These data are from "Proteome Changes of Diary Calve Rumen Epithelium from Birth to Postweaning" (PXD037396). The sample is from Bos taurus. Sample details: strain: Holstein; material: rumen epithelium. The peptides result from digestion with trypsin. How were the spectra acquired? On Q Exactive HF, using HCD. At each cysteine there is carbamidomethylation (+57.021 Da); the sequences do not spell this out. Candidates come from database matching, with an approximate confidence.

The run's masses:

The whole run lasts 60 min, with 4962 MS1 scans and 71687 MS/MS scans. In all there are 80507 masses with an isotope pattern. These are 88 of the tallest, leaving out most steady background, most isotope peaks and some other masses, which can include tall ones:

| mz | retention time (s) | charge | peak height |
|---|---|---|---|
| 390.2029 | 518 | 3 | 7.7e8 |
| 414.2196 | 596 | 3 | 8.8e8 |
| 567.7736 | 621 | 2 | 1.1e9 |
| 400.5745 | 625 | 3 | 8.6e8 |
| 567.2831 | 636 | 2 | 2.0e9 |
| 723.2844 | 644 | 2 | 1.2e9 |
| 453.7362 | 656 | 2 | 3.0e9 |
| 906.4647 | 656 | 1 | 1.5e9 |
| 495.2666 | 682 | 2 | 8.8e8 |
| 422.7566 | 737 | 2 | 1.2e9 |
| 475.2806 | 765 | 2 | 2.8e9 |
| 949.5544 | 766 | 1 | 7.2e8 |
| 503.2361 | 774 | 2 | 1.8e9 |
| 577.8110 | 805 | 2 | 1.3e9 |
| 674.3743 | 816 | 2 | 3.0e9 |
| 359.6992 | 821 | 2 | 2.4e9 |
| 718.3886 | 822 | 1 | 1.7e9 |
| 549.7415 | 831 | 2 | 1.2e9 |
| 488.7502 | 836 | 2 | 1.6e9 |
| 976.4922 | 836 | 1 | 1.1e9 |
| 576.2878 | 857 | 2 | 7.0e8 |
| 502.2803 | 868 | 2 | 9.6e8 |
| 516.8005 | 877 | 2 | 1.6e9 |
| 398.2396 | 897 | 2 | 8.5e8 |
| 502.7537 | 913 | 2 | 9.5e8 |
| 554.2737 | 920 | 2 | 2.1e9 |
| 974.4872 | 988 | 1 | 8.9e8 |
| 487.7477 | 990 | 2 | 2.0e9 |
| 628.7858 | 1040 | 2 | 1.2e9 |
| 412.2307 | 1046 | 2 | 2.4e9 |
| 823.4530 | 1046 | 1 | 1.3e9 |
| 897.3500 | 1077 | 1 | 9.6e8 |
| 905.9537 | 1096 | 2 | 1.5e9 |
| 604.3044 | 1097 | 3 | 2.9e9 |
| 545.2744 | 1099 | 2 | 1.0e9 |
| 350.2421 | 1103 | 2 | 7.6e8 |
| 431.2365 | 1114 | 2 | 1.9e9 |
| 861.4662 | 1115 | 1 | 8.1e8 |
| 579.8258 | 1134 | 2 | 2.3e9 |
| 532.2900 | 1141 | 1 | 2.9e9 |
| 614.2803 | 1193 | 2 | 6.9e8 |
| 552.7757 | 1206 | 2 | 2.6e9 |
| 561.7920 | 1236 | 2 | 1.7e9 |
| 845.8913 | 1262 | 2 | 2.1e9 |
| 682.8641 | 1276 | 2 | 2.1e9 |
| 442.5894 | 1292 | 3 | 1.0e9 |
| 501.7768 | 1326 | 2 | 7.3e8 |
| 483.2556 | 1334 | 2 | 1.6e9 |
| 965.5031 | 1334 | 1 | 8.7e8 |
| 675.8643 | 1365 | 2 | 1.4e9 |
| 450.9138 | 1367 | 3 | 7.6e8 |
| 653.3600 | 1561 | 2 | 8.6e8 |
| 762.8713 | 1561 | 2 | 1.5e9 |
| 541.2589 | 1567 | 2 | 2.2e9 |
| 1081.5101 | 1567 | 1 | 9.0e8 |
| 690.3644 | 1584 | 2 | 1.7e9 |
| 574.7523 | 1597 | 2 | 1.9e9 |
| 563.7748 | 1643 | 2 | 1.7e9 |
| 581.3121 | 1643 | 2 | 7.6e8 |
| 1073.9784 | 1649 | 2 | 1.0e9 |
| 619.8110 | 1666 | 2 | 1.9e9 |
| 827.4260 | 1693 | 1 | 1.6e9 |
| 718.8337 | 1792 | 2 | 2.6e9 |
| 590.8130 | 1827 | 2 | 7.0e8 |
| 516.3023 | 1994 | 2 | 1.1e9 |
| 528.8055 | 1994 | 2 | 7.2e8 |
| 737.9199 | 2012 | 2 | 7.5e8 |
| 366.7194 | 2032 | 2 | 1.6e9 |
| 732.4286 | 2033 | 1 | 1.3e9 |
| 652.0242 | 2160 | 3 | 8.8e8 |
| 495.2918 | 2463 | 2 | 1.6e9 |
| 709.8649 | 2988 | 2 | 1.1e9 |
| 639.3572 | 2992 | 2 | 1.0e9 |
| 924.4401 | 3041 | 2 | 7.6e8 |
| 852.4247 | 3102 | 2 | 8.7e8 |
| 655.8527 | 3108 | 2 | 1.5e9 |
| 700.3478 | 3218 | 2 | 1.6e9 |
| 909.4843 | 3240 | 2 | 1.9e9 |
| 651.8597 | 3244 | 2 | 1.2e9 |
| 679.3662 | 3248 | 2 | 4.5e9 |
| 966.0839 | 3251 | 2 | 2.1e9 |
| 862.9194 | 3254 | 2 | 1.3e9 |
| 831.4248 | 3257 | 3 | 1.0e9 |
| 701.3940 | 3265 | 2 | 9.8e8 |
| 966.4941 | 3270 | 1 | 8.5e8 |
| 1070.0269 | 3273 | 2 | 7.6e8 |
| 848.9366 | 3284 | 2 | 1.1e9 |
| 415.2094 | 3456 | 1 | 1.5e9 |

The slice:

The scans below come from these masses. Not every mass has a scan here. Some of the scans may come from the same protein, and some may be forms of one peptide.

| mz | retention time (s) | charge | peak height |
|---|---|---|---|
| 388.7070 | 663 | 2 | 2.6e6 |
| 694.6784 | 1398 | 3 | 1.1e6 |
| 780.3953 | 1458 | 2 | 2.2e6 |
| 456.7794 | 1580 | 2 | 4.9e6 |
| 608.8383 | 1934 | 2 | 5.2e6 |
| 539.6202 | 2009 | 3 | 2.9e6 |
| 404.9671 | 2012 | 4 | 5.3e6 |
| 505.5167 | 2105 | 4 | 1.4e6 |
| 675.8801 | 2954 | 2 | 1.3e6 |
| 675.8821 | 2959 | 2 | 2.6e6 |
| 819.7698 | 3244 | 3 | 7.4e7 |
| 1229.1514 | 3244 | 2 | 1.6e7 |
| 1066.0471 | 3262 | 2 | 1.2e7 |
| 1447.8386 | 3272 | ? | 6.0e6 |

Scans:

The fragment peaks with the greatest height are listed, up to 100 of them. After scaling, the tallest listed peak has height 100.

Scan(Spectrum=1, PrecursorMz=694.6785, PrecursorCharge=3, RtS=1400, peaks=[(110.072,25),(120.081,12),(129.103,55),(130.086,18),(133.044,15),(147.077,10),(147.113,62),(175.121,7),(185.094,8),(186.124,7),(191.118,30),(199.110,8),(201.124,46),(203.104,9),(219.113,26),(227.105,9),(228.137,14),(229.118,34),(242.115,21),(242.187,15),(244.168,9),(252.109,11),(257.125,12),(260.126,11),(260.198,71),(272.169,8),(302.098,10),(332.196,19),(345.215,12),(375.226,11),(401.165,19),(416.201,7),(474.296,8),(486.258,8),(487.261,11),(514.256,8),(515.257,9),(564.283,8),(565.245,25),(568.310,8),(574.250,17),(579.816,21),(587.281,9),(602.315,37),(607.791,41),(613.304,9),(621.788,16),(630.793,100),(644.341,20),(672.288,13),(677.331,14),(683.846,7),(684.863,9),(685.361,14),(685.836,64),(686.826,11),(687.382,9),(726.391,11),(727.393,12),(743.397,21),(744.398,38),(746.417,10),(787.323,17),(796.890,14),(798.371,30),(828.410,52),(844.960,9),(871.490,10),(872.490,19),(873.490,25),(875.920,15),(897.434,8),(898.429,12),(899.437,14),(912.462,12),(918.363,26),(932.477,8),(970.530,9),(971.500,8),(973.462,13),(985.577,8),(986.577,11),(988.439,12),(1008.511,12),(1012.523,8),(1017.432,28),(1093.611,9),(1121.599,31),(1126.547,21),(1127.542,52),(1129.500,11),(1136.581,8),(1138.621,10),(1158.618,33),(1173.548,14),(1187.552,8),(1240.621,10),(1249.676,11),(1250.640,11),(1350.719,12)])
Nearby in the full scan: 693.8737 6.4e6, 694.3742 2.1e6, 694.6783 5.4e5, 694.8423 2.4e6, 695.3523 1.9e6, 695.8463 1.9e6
Peptide call: not identified

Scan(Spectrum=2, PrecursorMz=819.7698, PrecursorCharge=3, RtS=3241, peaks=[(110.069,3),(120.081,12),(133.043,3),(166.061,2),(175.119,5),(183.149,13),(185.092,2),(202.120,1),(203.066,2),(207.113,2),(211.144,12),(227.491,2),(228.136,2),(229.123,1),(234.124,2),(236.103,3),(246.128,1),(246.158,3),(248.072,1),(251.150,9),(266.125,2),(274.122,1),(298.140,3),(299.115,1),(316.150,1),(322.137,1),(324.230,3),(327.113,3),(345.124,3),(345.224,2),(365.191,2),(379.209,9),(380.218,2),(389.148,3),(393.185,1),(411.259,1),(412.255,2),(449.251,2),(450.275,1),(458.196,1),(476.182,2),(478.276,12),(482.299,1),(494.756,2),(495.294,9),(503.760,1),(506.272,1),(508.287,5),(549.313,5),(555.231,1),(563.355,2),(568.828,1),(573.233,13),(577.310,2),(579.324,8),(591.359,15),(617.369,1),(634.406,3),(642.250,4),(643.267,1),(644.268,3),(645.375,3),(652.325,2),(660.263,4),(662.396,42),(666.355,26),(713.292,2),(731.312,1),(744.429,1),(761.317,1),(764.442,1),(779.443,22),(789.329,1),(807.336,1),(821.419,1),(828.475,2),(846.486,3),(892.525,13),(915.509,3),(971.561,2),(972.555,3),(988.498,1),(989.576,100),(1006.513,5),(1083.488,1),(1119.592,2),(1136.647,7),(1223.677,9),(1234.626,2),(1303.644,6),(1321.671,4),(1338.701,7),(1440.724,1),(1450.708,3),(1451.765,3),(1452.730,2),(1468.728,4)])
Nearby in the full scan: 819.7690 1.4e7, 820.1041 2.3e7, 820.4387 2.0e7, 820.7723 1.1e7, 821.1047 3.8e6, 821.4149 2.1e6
Peptide call: IHQVLAPSCLDSFPLLSAYVAR [0.99]
Source protein: Glutathione S-transferase P (GSTP1, P28801)
Matched peaks:
110.069: Imm-H
120.081: Imm-F
133.043: Imm-C(cam)
175.119: y1
183.149: int(PL-CO)
185.092: int(PS)
203.066: int(DS)
211.144: int(PL)
228.136: int(QV)
246.128: int(CL-CO)
246.158: y2
248.072: int(SC)
251.150: b2
266.125: int(HQ)
274.122: int(CL)
298.140: int(LDS-H2O)
316.150: int(LDS)
322.137: int(SAY)
324.230: int(PLL)
327.113: int(PSC-H2O)
345.124: int(PSC)
345.224: y3
365.191: int(HQV)
379.209: b3
389.148: int(CLD)
411.259: int(PLLS)
412.255: int(QVLA)
476.182: int(SCLD)
478.276: b4
482.299: int(PLLSA)
494.756: b9-H2O²⁺
495.294: y9²⁺
503.760: b9²⁺
508.287: y4
568.828: y10²⁺
573.233: int(PSCLD)
579.324: y5
591.359: b5
634.406: a6
645.375: b6-NH3
652.325: b12-H2O²⁺
660.263: int(PSCLDS)
662.396: b6
666.355: y6
779.443: y7
828.475: b8-H2O
846.486: b8
892.525: y8
971.561: y9-H2O
972.555: y9-NH3
988.498: b9-H2O
989.576: y9
1006.513: b9
1119.592: b10
1136.647: y10
1223.677: y11
1234.626: b11
1303.644: b12-H2O
1321.671: b12
1338.701: y12
1440.724: a13
1450.708: b13-H2O
1468.728: b13

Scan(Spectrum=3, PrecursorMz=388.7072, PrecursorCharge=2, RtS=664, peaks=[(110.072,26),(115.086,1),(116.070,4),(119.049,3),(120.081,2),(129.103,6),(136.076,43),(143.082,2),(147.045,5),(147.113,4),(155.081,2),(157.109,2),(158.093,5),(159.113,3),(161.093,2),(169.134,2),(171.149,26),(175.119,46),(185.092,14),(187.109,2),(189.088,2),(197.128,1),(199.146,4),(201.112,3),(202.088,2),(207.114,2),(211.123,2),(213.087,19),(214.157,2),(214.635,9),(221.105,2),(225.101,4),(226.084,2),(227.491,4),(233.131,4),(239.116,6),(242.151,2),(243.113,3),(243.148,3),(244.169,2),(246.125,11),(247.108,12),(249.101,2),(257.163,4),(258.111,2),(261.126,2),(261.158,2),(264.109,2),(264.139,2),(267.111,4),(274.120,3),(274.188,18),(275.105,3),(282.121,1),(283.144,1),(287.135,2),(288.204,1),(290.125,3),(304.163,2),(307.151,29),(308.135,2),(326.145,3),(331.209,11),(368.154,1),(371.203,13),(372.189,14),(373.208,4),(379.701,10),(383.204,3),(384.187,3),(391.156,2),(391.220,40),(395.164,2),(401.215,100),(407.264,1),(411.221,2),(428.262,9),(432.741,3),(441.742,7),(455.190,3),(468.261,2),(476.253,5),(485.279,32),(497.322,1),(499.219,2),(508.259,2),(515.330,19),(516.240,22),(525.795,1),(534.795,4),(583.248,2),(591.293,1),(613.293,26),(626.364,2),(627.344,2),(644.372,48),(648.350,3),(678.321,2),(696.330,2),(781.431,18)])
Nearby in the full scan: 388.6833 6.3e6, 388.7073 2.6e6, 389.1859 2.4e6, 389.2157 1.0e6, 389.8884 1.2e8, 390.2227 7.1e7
Peptide call: QYGPGVR [0.99]
Source protein: F-box only protein 50 (NCCRP1, G3N3T9)
Matched peaks:
136.076: Imm-Y
157.109: y1-H2O
158.093: y1-NH3
175.119: y1
214.635: y4²⁺
243.148: y5²⁺
257.163: y2-NH3
274.120: b2-H2O
274.188: y2
275.105: b2-NH3
331.209: y3
379.701: p-H2O²⁺
428.262: y4
468.261: y5-NH3
485.279: y5
648.350: y6

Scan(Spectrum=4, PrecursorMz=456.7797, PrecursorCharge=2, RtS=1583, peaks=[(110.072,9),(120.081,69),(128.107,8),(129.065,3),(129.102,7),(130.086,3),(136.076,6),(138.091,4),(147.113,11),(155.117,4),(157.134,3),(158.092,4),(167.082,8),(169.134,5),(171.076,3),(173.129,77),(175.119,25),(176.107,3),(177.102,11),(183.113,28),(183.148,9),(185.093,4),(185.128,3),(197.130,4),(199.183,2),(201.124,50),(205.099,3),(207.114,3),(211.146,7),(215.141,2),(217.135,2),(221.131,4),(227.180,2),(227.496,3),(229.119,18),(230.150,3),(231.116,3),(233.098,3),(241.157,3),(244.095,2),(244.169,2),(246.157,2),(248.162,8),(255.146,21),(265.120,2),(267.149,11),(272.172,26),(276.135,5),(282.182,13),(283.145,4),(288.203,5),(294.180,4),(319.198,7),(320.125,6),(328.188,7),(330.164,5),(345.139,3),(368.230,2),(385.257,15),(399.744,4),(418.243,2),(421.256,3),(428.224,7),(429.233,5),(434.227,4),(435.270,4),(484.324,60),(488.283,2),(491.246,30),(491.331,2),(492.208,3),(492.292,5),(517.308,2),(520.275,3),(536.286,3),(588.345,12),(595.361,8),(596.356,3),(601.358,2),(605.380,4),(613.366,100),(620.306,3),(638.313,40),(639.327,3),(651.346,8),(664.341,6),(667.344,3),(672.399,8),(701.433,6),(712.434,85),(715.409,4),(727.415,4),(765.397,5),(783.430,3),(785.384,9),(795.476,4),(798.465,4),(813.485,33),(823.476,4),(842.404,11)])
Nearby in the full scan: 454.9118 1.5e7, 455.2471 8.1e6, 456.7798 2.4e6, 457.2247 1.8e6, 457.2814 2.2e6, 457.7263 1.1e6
Peptide call: VTVEVIPR [0.99]
Source protein: Prothrombin (F2, P00735)
Matched peaks:
158.092: y1-NH3
173.129: a2
175.119: y1
183.113: b2-H2O
183.148: int(IP-CO)
201.124: b2
211.146: int(IP)
229.119: int(VE)
255.146: y2-NH3
272.172: y2
282.182: b3-H2O
328.188: int(VEV)
330.164: int(TVE)
368.230: y3-NH3
385.257: y3
429.233: b4
484.324: y4
595.361: y5-H2O
613.366: y5
712.434: y6
795.476: y7-H2O
813.485: y7
Probably co-isolated: AGFFGDATK (2+, m/z 457.22): b2 129.065, y1 147.113, y2 248.162, b3 276.135, y3 319.198, y4 434.227, y5 491.246, y6 638.313, y7 785.384, y8 842.404

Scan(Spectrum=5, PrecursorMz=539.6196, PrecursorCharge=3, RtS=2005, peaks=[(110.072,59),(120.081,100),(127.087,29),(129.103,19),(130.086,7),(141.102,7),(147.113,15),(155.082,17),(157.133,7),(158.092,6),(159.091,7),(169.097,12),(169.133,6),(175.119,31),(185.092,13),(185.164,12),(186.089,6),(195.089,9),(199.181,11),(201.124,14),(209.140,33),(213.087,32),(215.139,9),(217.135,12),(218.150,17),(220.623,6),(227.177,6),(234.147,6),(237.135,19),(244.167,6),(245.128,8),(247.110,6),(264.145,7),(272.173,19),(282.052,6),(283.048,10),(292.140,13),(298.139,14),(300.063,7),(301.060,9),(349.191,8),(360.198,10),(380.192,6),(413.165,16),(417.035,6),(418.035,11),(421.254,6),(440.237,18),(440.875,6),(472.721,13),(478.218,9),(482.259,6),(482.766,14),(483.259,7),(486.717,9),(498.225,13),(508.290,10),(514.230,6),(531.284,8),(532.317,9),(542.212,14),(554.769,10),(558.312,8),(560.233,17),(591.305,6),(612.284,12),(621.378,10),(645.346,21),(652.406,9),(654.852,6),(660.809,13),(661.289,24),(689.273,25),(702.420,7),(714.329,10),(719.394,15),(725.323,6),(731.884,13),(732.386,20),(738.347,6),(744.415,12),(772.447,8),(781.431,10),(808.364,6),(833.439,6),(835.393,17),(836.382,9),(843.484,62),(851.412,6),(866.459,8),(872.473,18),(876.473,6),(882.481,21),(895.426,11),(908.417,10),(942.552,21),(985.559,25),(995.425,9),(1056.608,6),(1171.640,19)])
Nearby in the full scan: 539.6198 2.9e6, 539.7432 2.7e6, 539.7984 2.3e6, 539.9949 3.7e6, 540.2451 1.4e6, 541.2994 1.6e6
Peptide call: GPPGHWIQVSHVFR [0.99]
Source protein: F-box only protein 50 (NCCRP1, G3N3T9)
Matched peaks:
110.072: Imm-H
120.081: Imm-F
127.087: a2
155.082: b2
158.092: y1-NH3
159.091: Imm-W
175.119: y1
292.140: int(PGH)
421.254: y3
478.218: int(PGHW)
558.312: y4
591.305: int(PGHWI)
645.346: y5
654.852: y10²⁺
731.884: y12²⁺
732.386: y12²⁺ iso1
744.415: y6
872.473: y7
985.559: y8
1171.640: y9

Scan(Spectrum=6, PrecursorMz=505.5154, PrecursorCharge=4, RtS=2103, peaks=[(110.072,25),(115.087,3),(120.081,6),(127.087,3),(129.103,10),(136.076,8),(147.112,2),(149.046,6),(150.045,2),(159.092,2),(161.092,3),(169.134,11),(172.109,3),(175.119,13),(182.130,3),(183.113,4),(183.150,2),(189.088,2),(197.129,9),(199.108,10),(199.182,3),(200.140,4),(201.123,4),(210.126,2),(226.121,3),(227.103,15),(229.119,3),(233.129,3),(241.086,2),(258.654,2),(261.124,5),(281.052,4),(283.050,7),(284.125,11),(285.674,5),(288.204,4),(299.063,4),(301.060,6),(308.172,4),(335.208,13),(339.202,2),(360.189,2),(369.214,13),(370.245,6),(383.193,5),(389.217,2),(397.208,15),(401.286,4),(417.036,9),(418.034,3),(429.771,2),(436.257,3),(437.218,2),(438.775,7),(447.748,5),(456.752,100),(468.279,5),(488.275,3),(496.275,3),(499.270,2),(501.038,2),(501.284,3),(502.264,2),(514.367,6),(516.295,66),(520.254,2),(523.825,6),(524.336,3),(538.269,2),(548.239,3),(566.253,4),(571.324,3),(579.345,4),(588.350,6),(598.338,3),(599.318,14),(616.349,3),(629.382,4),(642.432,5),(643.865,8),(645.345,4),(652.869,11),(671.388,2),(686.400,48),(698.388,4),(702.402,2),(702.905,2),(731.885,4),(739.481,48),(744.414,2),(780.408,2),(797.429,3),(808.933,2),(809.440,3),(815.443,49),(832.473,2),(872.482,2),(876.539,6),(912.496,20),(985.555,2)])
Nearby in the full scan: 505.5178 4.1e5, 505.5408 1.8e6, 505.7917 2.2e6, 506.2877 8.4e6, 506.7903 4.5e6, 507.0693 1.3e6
Peptide call: TSGRGPPGHWIQVSHVFR isolated at M+1 [0.75] / anything else [0.25]
Source protein: F-box only protein 50 (NCCRP1, G3N3T9), if the peptide is right
Matched peaks:
110.072: Imm-H
120.081: Imm-F
159.092: Imm-W
161.092: a2
175.119: y1
189.088: b2
538.269: b6-H2O
645.345: y5
731.885: y12²⁺
744.414: y6
780.408: y13²⁺
808.933: y14²⁺
809.440: y14²⁺ iso1
872.482: y7
985.555: y8

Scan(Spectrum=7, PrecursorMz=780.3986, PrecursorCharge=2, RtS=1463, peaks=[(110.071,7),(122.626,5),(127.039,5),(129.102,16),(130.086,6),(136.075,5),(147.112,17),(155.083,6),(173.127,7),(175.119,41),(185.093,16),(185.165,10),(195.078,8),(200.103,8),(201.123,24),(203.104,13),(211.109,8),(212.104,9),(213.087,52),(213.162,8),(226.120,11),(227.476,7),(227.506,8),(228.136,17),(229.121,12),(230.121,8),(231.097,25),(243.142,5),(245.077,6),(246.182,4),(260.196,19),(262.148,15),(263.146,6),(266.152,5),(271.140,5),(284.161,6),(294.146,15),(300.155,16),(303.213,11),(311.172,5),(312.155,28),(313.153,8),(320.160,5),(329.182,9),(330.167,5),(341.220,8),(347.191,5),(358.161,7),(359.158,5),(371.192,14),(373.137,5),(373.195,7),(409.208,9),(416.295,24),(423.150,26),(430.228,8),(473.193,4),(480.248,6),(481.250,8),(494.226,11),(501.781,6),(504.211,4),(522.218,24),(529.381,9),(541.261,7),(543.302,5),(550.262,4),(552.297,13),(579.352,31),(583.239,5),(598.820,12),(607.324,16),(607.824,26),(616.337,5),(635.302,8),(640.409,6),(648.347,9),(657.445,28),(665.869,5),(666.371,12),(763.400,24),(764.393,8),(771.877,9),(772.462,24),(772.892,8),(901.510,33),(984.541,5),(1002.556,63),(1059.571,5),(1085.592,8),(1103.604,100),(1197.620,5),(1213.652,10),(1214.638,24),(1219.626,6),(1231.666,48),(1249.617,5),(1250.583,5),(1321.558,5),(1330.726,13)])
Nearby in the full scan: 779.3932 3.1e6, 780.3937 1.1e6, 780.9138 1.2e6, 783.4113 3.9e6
Peptide call: no reliable match

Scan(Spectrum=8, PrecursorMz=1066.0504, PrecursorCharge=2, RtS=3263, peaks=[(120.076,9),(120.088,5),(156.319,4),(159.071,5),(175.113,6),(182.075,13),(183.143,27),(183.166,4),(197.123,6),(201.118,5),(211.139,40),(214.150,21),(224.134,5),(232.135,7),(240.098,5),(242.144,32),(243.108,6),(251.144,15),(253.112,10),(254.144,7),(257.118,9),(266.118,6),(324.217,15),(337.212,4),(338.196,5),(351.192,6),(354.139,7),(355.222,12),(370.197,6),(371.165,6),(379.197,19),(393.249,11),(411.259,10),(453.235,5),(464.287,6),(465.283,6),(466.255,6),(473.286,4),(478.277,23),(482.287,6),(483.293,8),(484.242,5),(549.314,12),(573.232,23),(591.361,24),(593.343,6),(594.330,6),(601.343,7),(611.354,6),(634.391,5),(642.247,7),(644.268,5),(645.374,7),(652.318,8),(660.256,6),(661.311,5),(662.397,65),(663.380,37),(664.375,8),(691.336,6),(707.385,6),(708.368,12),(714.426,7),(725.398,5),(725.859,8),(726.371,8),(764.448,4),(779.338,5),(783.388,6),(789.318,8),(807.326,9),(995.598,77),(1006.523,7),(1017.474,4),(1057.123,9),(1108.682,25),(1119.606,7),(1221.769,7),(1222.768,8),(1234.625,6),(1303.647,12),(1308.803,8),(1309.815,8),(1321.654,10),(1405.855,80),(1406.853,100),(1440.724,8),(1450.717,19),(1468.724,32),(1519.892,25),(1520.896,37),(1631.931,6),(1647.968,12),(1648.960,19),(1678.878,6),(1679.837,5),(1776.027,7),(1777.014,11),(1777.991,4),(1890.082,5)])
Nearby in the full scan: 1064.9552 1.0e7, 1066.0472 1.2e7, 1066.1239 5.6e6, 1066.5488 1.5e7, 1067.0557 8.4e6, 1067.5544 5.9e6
Against scan 2, this peptide measures about 326.20 Da lighter. Recurring here: scan 2's b4, b5, b6, b9, b10, b11, b12 and b13. Moved by the same mass: that scan's y7 to 453.235 (y4 here), y9 to 663.380 (y6 here).
Peptide call: IHQVLAPSCLDSFPLLSAY [0.99]
Source protein: Glutathione S-transferase P (GSTP1, P28801)
Matched peaks:
411.259: int(PLLS)
453.235: y4
478.277: b4
573.232: int(PSCLD)
591.361: b5
645.374: b6-NH3
652.318: b12-H2O²⁺
662.397: b6
663.380: y6
725.859: b13-H2O²⁺
783.388: b14²⁺
1006.523: b9
1119.606: b10
1234.625: b11
1303.647: b12-H2O
1321.654: b12
1440.724: a13
1450.717: b13-H2O
1468.724: b13
1678.878: b15

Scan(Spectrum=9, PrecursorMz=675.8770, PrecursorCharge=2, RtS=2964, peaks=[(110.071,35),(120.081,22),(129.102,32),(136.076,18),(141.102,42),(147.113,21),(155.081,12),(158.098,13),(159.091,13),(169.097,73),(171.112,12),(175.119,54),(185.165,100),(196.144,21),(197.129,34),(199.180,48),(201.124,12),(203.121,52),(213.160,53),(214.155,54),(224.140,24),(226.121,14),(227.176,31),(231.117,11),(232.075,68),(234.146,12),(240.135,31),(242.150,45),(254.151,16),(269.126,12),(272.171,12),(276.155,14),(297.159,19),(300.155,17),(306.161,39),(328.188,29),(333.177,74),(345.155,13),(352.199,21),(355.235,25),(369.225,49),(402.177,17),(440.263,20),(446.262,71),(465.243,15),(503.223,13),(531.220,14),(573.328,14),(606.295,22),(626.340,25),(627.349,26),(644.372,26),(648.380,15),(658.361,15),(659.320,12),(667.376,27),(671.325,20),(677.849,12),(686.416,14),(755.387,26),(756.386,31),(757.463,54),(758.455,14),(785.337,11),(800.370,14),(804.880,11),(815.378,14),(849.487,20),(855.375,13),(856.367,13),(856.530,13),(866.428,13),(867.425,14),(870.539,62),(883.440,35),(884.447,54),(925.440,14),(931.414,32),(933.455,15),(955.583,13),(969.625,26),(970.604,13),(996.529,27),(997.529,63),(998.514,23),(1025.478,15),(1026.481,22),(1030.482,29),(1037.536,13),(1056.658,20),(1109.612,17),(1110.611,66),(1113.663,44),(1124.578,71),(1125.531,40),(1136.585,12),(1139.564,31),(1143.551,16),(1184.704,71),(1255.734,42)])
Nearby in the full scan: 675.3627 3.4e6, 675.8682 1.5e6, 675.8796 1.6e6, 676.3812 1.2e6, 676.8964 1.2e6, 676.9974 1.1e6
Peptide call: QLLLQEWAPPR [0.99]
Source protein: F-box only protein 50 (NCCRP1, G3N3T9)
Matched peaks:
159.091: Imm-W
175.119: y1
214.155: a2
224.140: b2-H2O
242.150: b2
272.171: y2
352.199: y3-NH3
355.235: b3
369.225: y3
440.263: y4
626.340: y5
755.387: y6
883.440: y7
996.529: y8
1109.612: y9
Probably co-isolated: VLDAPGGGSMLVMEHLDMR (3+, m/z 676.66): b2 213.160, y2 306.161, b3 328.188, y6 800.370, y7 931.414, y8 1030.482

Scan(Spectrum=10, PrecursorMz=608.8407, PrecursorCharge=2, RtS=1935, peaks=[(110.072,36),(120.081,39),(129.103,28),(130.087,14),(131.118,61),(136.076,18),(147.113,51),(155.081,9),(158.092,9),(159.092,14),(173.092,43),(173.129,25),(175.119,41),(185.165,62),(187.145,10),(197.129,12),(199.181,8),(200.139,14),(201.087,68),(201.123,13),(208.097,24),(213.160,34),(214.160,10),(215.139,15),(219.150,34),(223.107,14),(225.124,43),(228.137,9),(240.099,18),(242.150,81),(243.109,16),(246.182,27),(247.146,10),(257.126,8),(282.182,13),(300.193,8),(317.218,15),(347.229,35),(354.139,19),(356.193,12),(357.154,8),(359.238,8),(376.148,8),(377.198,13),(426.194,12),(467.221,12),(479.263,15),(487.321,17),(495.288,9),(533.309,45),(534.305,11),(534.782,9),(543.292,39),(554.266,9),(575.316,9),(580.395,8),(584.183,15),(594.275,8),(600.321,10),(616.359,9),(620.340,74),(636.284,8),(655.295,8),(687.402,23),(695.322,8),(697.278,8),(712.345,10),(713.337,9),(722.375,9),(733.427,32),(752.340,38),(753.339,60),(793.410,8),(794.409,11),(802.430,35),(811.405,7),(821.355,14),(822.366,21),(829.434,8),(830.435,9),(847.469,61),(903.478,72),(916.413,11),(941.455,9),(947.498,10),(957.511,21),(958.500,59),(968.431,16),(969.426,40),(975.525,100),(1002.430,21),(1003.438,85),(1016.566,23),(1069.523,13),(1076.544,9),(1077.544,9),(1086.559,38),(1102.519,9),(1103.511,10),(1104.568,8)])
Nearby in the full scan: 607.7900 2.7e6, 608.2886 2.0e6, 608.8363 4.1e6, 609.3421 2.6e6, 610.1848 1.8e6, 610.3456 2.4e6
Peptide call: LQQNLSWTVK [0.99]
Source protein: F-box only protein 50 (NCCRP1, G3N3T9)
Matched peaks:
129.103: y1-H2O
130.087: y1-NH3
147.113: y1
159.092: Imm-W
225.124: b2-NH3
242.150: b2
246.182: y2
347.229: y3
356.193: int(QNL)
467.221: b4-NH3
479.263: y8-H2O²⁺
533.309: y4
543.292: y9-H2O²⁺
600.321: p-NH3²⁺
620.340: y5
733.427: y6
830.435: y7-NH3
847.469: y7
957.511: y8-H2O
958.500: y8-NH3
975.525: y8
1086.559: y9-NH3
Probably co-isolated: AEITDAEGLGLK (2+, m/z 608.83): b2 201.087, y3 317.218, y5 487.321, y7 687.402, y8 802.430, y9 903.478, y10 1016.566

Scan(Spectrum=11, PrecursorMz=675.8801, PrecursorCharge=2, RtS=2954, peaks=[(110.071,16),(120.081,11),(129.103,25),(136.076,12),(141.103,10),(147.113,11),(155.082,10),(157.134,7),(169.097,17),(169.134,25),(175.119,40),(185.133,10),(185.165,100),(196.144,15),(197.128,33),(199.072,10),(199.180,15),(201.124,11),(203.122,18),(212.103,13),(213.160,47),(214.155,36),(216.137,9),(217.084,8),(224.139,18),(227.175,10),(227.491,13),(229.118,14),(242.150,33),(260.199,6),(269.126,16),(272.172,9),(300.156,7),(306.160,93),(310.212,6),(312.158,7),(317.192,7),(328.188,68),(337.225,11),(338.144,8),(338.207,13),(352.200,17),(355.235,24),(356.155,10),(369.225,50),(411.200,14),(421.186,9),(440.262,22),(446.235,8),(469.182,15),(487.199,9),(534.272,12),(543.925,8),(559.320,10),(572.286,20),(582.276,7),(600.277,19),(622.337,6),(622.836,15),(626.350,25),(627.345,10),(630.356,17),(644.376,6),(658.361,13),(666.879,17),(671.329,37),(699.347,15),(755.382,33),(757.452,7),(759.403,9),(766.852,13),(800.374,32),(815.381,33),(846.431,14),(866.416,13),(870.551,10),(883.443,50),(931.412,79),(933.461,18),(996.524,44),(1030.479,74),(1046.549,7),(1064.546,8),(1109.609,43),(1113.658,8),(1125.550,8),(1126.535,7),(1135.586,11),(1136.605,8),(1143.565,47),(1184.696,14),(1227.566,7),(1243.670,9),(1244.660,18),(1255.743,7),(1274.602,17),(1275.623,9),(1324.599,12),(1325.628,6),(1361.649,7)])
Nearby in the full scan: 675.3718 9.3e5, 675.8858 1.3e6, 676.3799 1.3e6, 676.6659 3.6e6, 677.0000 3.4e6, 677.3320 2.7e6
The same precursor as scan 9 and at about the same time. Recurring here: that scan's y1, y2, y3, y4, y6, y7, y8 and y9.
Peptide call: QLLLQEWAPPR [0.99]
Source protein: F-box only protein 50 (NCCRP1, G3N3T9)
Matched peaks:
175.119: y1
214.155: a2
224.139: b2-H2O
242.150: b2
272.172: y2
337.225: b3-H2O
338.207: b3-NH3
352.200: y3-NH3
355.235: b3
369.225: y3
440.262: y4
666.879: p-H2O²⁺
755.382: y6
866.416: y7-NH3
883.443: y7
996.524: y8
1109.609: y9
Probably co-isolated: VLDAPGGGSMLVMEHLDMR (3+, m/z 676.66): b2 213.160, y2 306.160, b3 328.188, y3 421.186, y4 534.272, y5 671.329, y6 800.374, y7 931.412, y8 1030.479, y9 1143.565, y10 1274.602

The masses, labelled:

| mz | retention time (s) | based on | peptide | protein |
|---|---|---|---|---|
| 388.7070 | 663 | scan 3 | QYGPGVR | NCCRP1 |
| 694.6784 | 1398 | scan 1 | unassigned | - |
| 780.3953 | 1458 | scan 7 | unassigned | - |
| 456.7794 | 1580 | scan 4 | VTVEVIPR | F2 |
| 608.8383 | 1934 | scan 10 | LQQNLSWTVK | NCCRP1 |
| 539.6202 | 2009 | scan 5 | GPPGHWIQVSHVFR | NCCRP1 |
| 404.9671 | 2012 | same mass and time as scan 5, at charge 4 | GPPGHWIQVSHVFR | NCCRP1 |
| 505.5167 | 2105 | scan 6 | TSGRGPPGHWIQVSHVFR isolated at M+1 (uncertain) | NCCRP1, if the peptide is right |
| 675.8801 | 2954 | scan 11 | QLLLQEWAPPR | NCCRP1 |
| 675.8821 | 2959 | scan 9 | QLLLQEWAPPR | NCCRP1 |
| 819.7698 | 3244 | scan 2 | IHQVLAPSCLDSFPLLSAYVAR | GSTP1 |
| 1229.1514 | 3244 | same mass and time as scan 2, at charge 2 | IHQVLAPSCLDSFPLLSAYVAR | GSTP1 |
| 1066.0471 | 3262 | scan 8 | IHQVLAPSCLDSFPLLSAY | GSTP1 |
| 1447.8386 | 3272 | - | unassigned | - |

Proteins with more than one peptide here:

- Scans 2 and 8: 2 peptides of Glutathione S-transferase P (GSTP1, P28801). These scans cover residues 162-183 of its 210 residues.
- Scans 3, 5, 9, 10 and 11: 4 peptides of F-box only protein 50 (NCCRP1, G3N3T9). These scans cover residues 56-66, 131-140 and 207-227 of its 260 residues. Scan 6 may belong here too.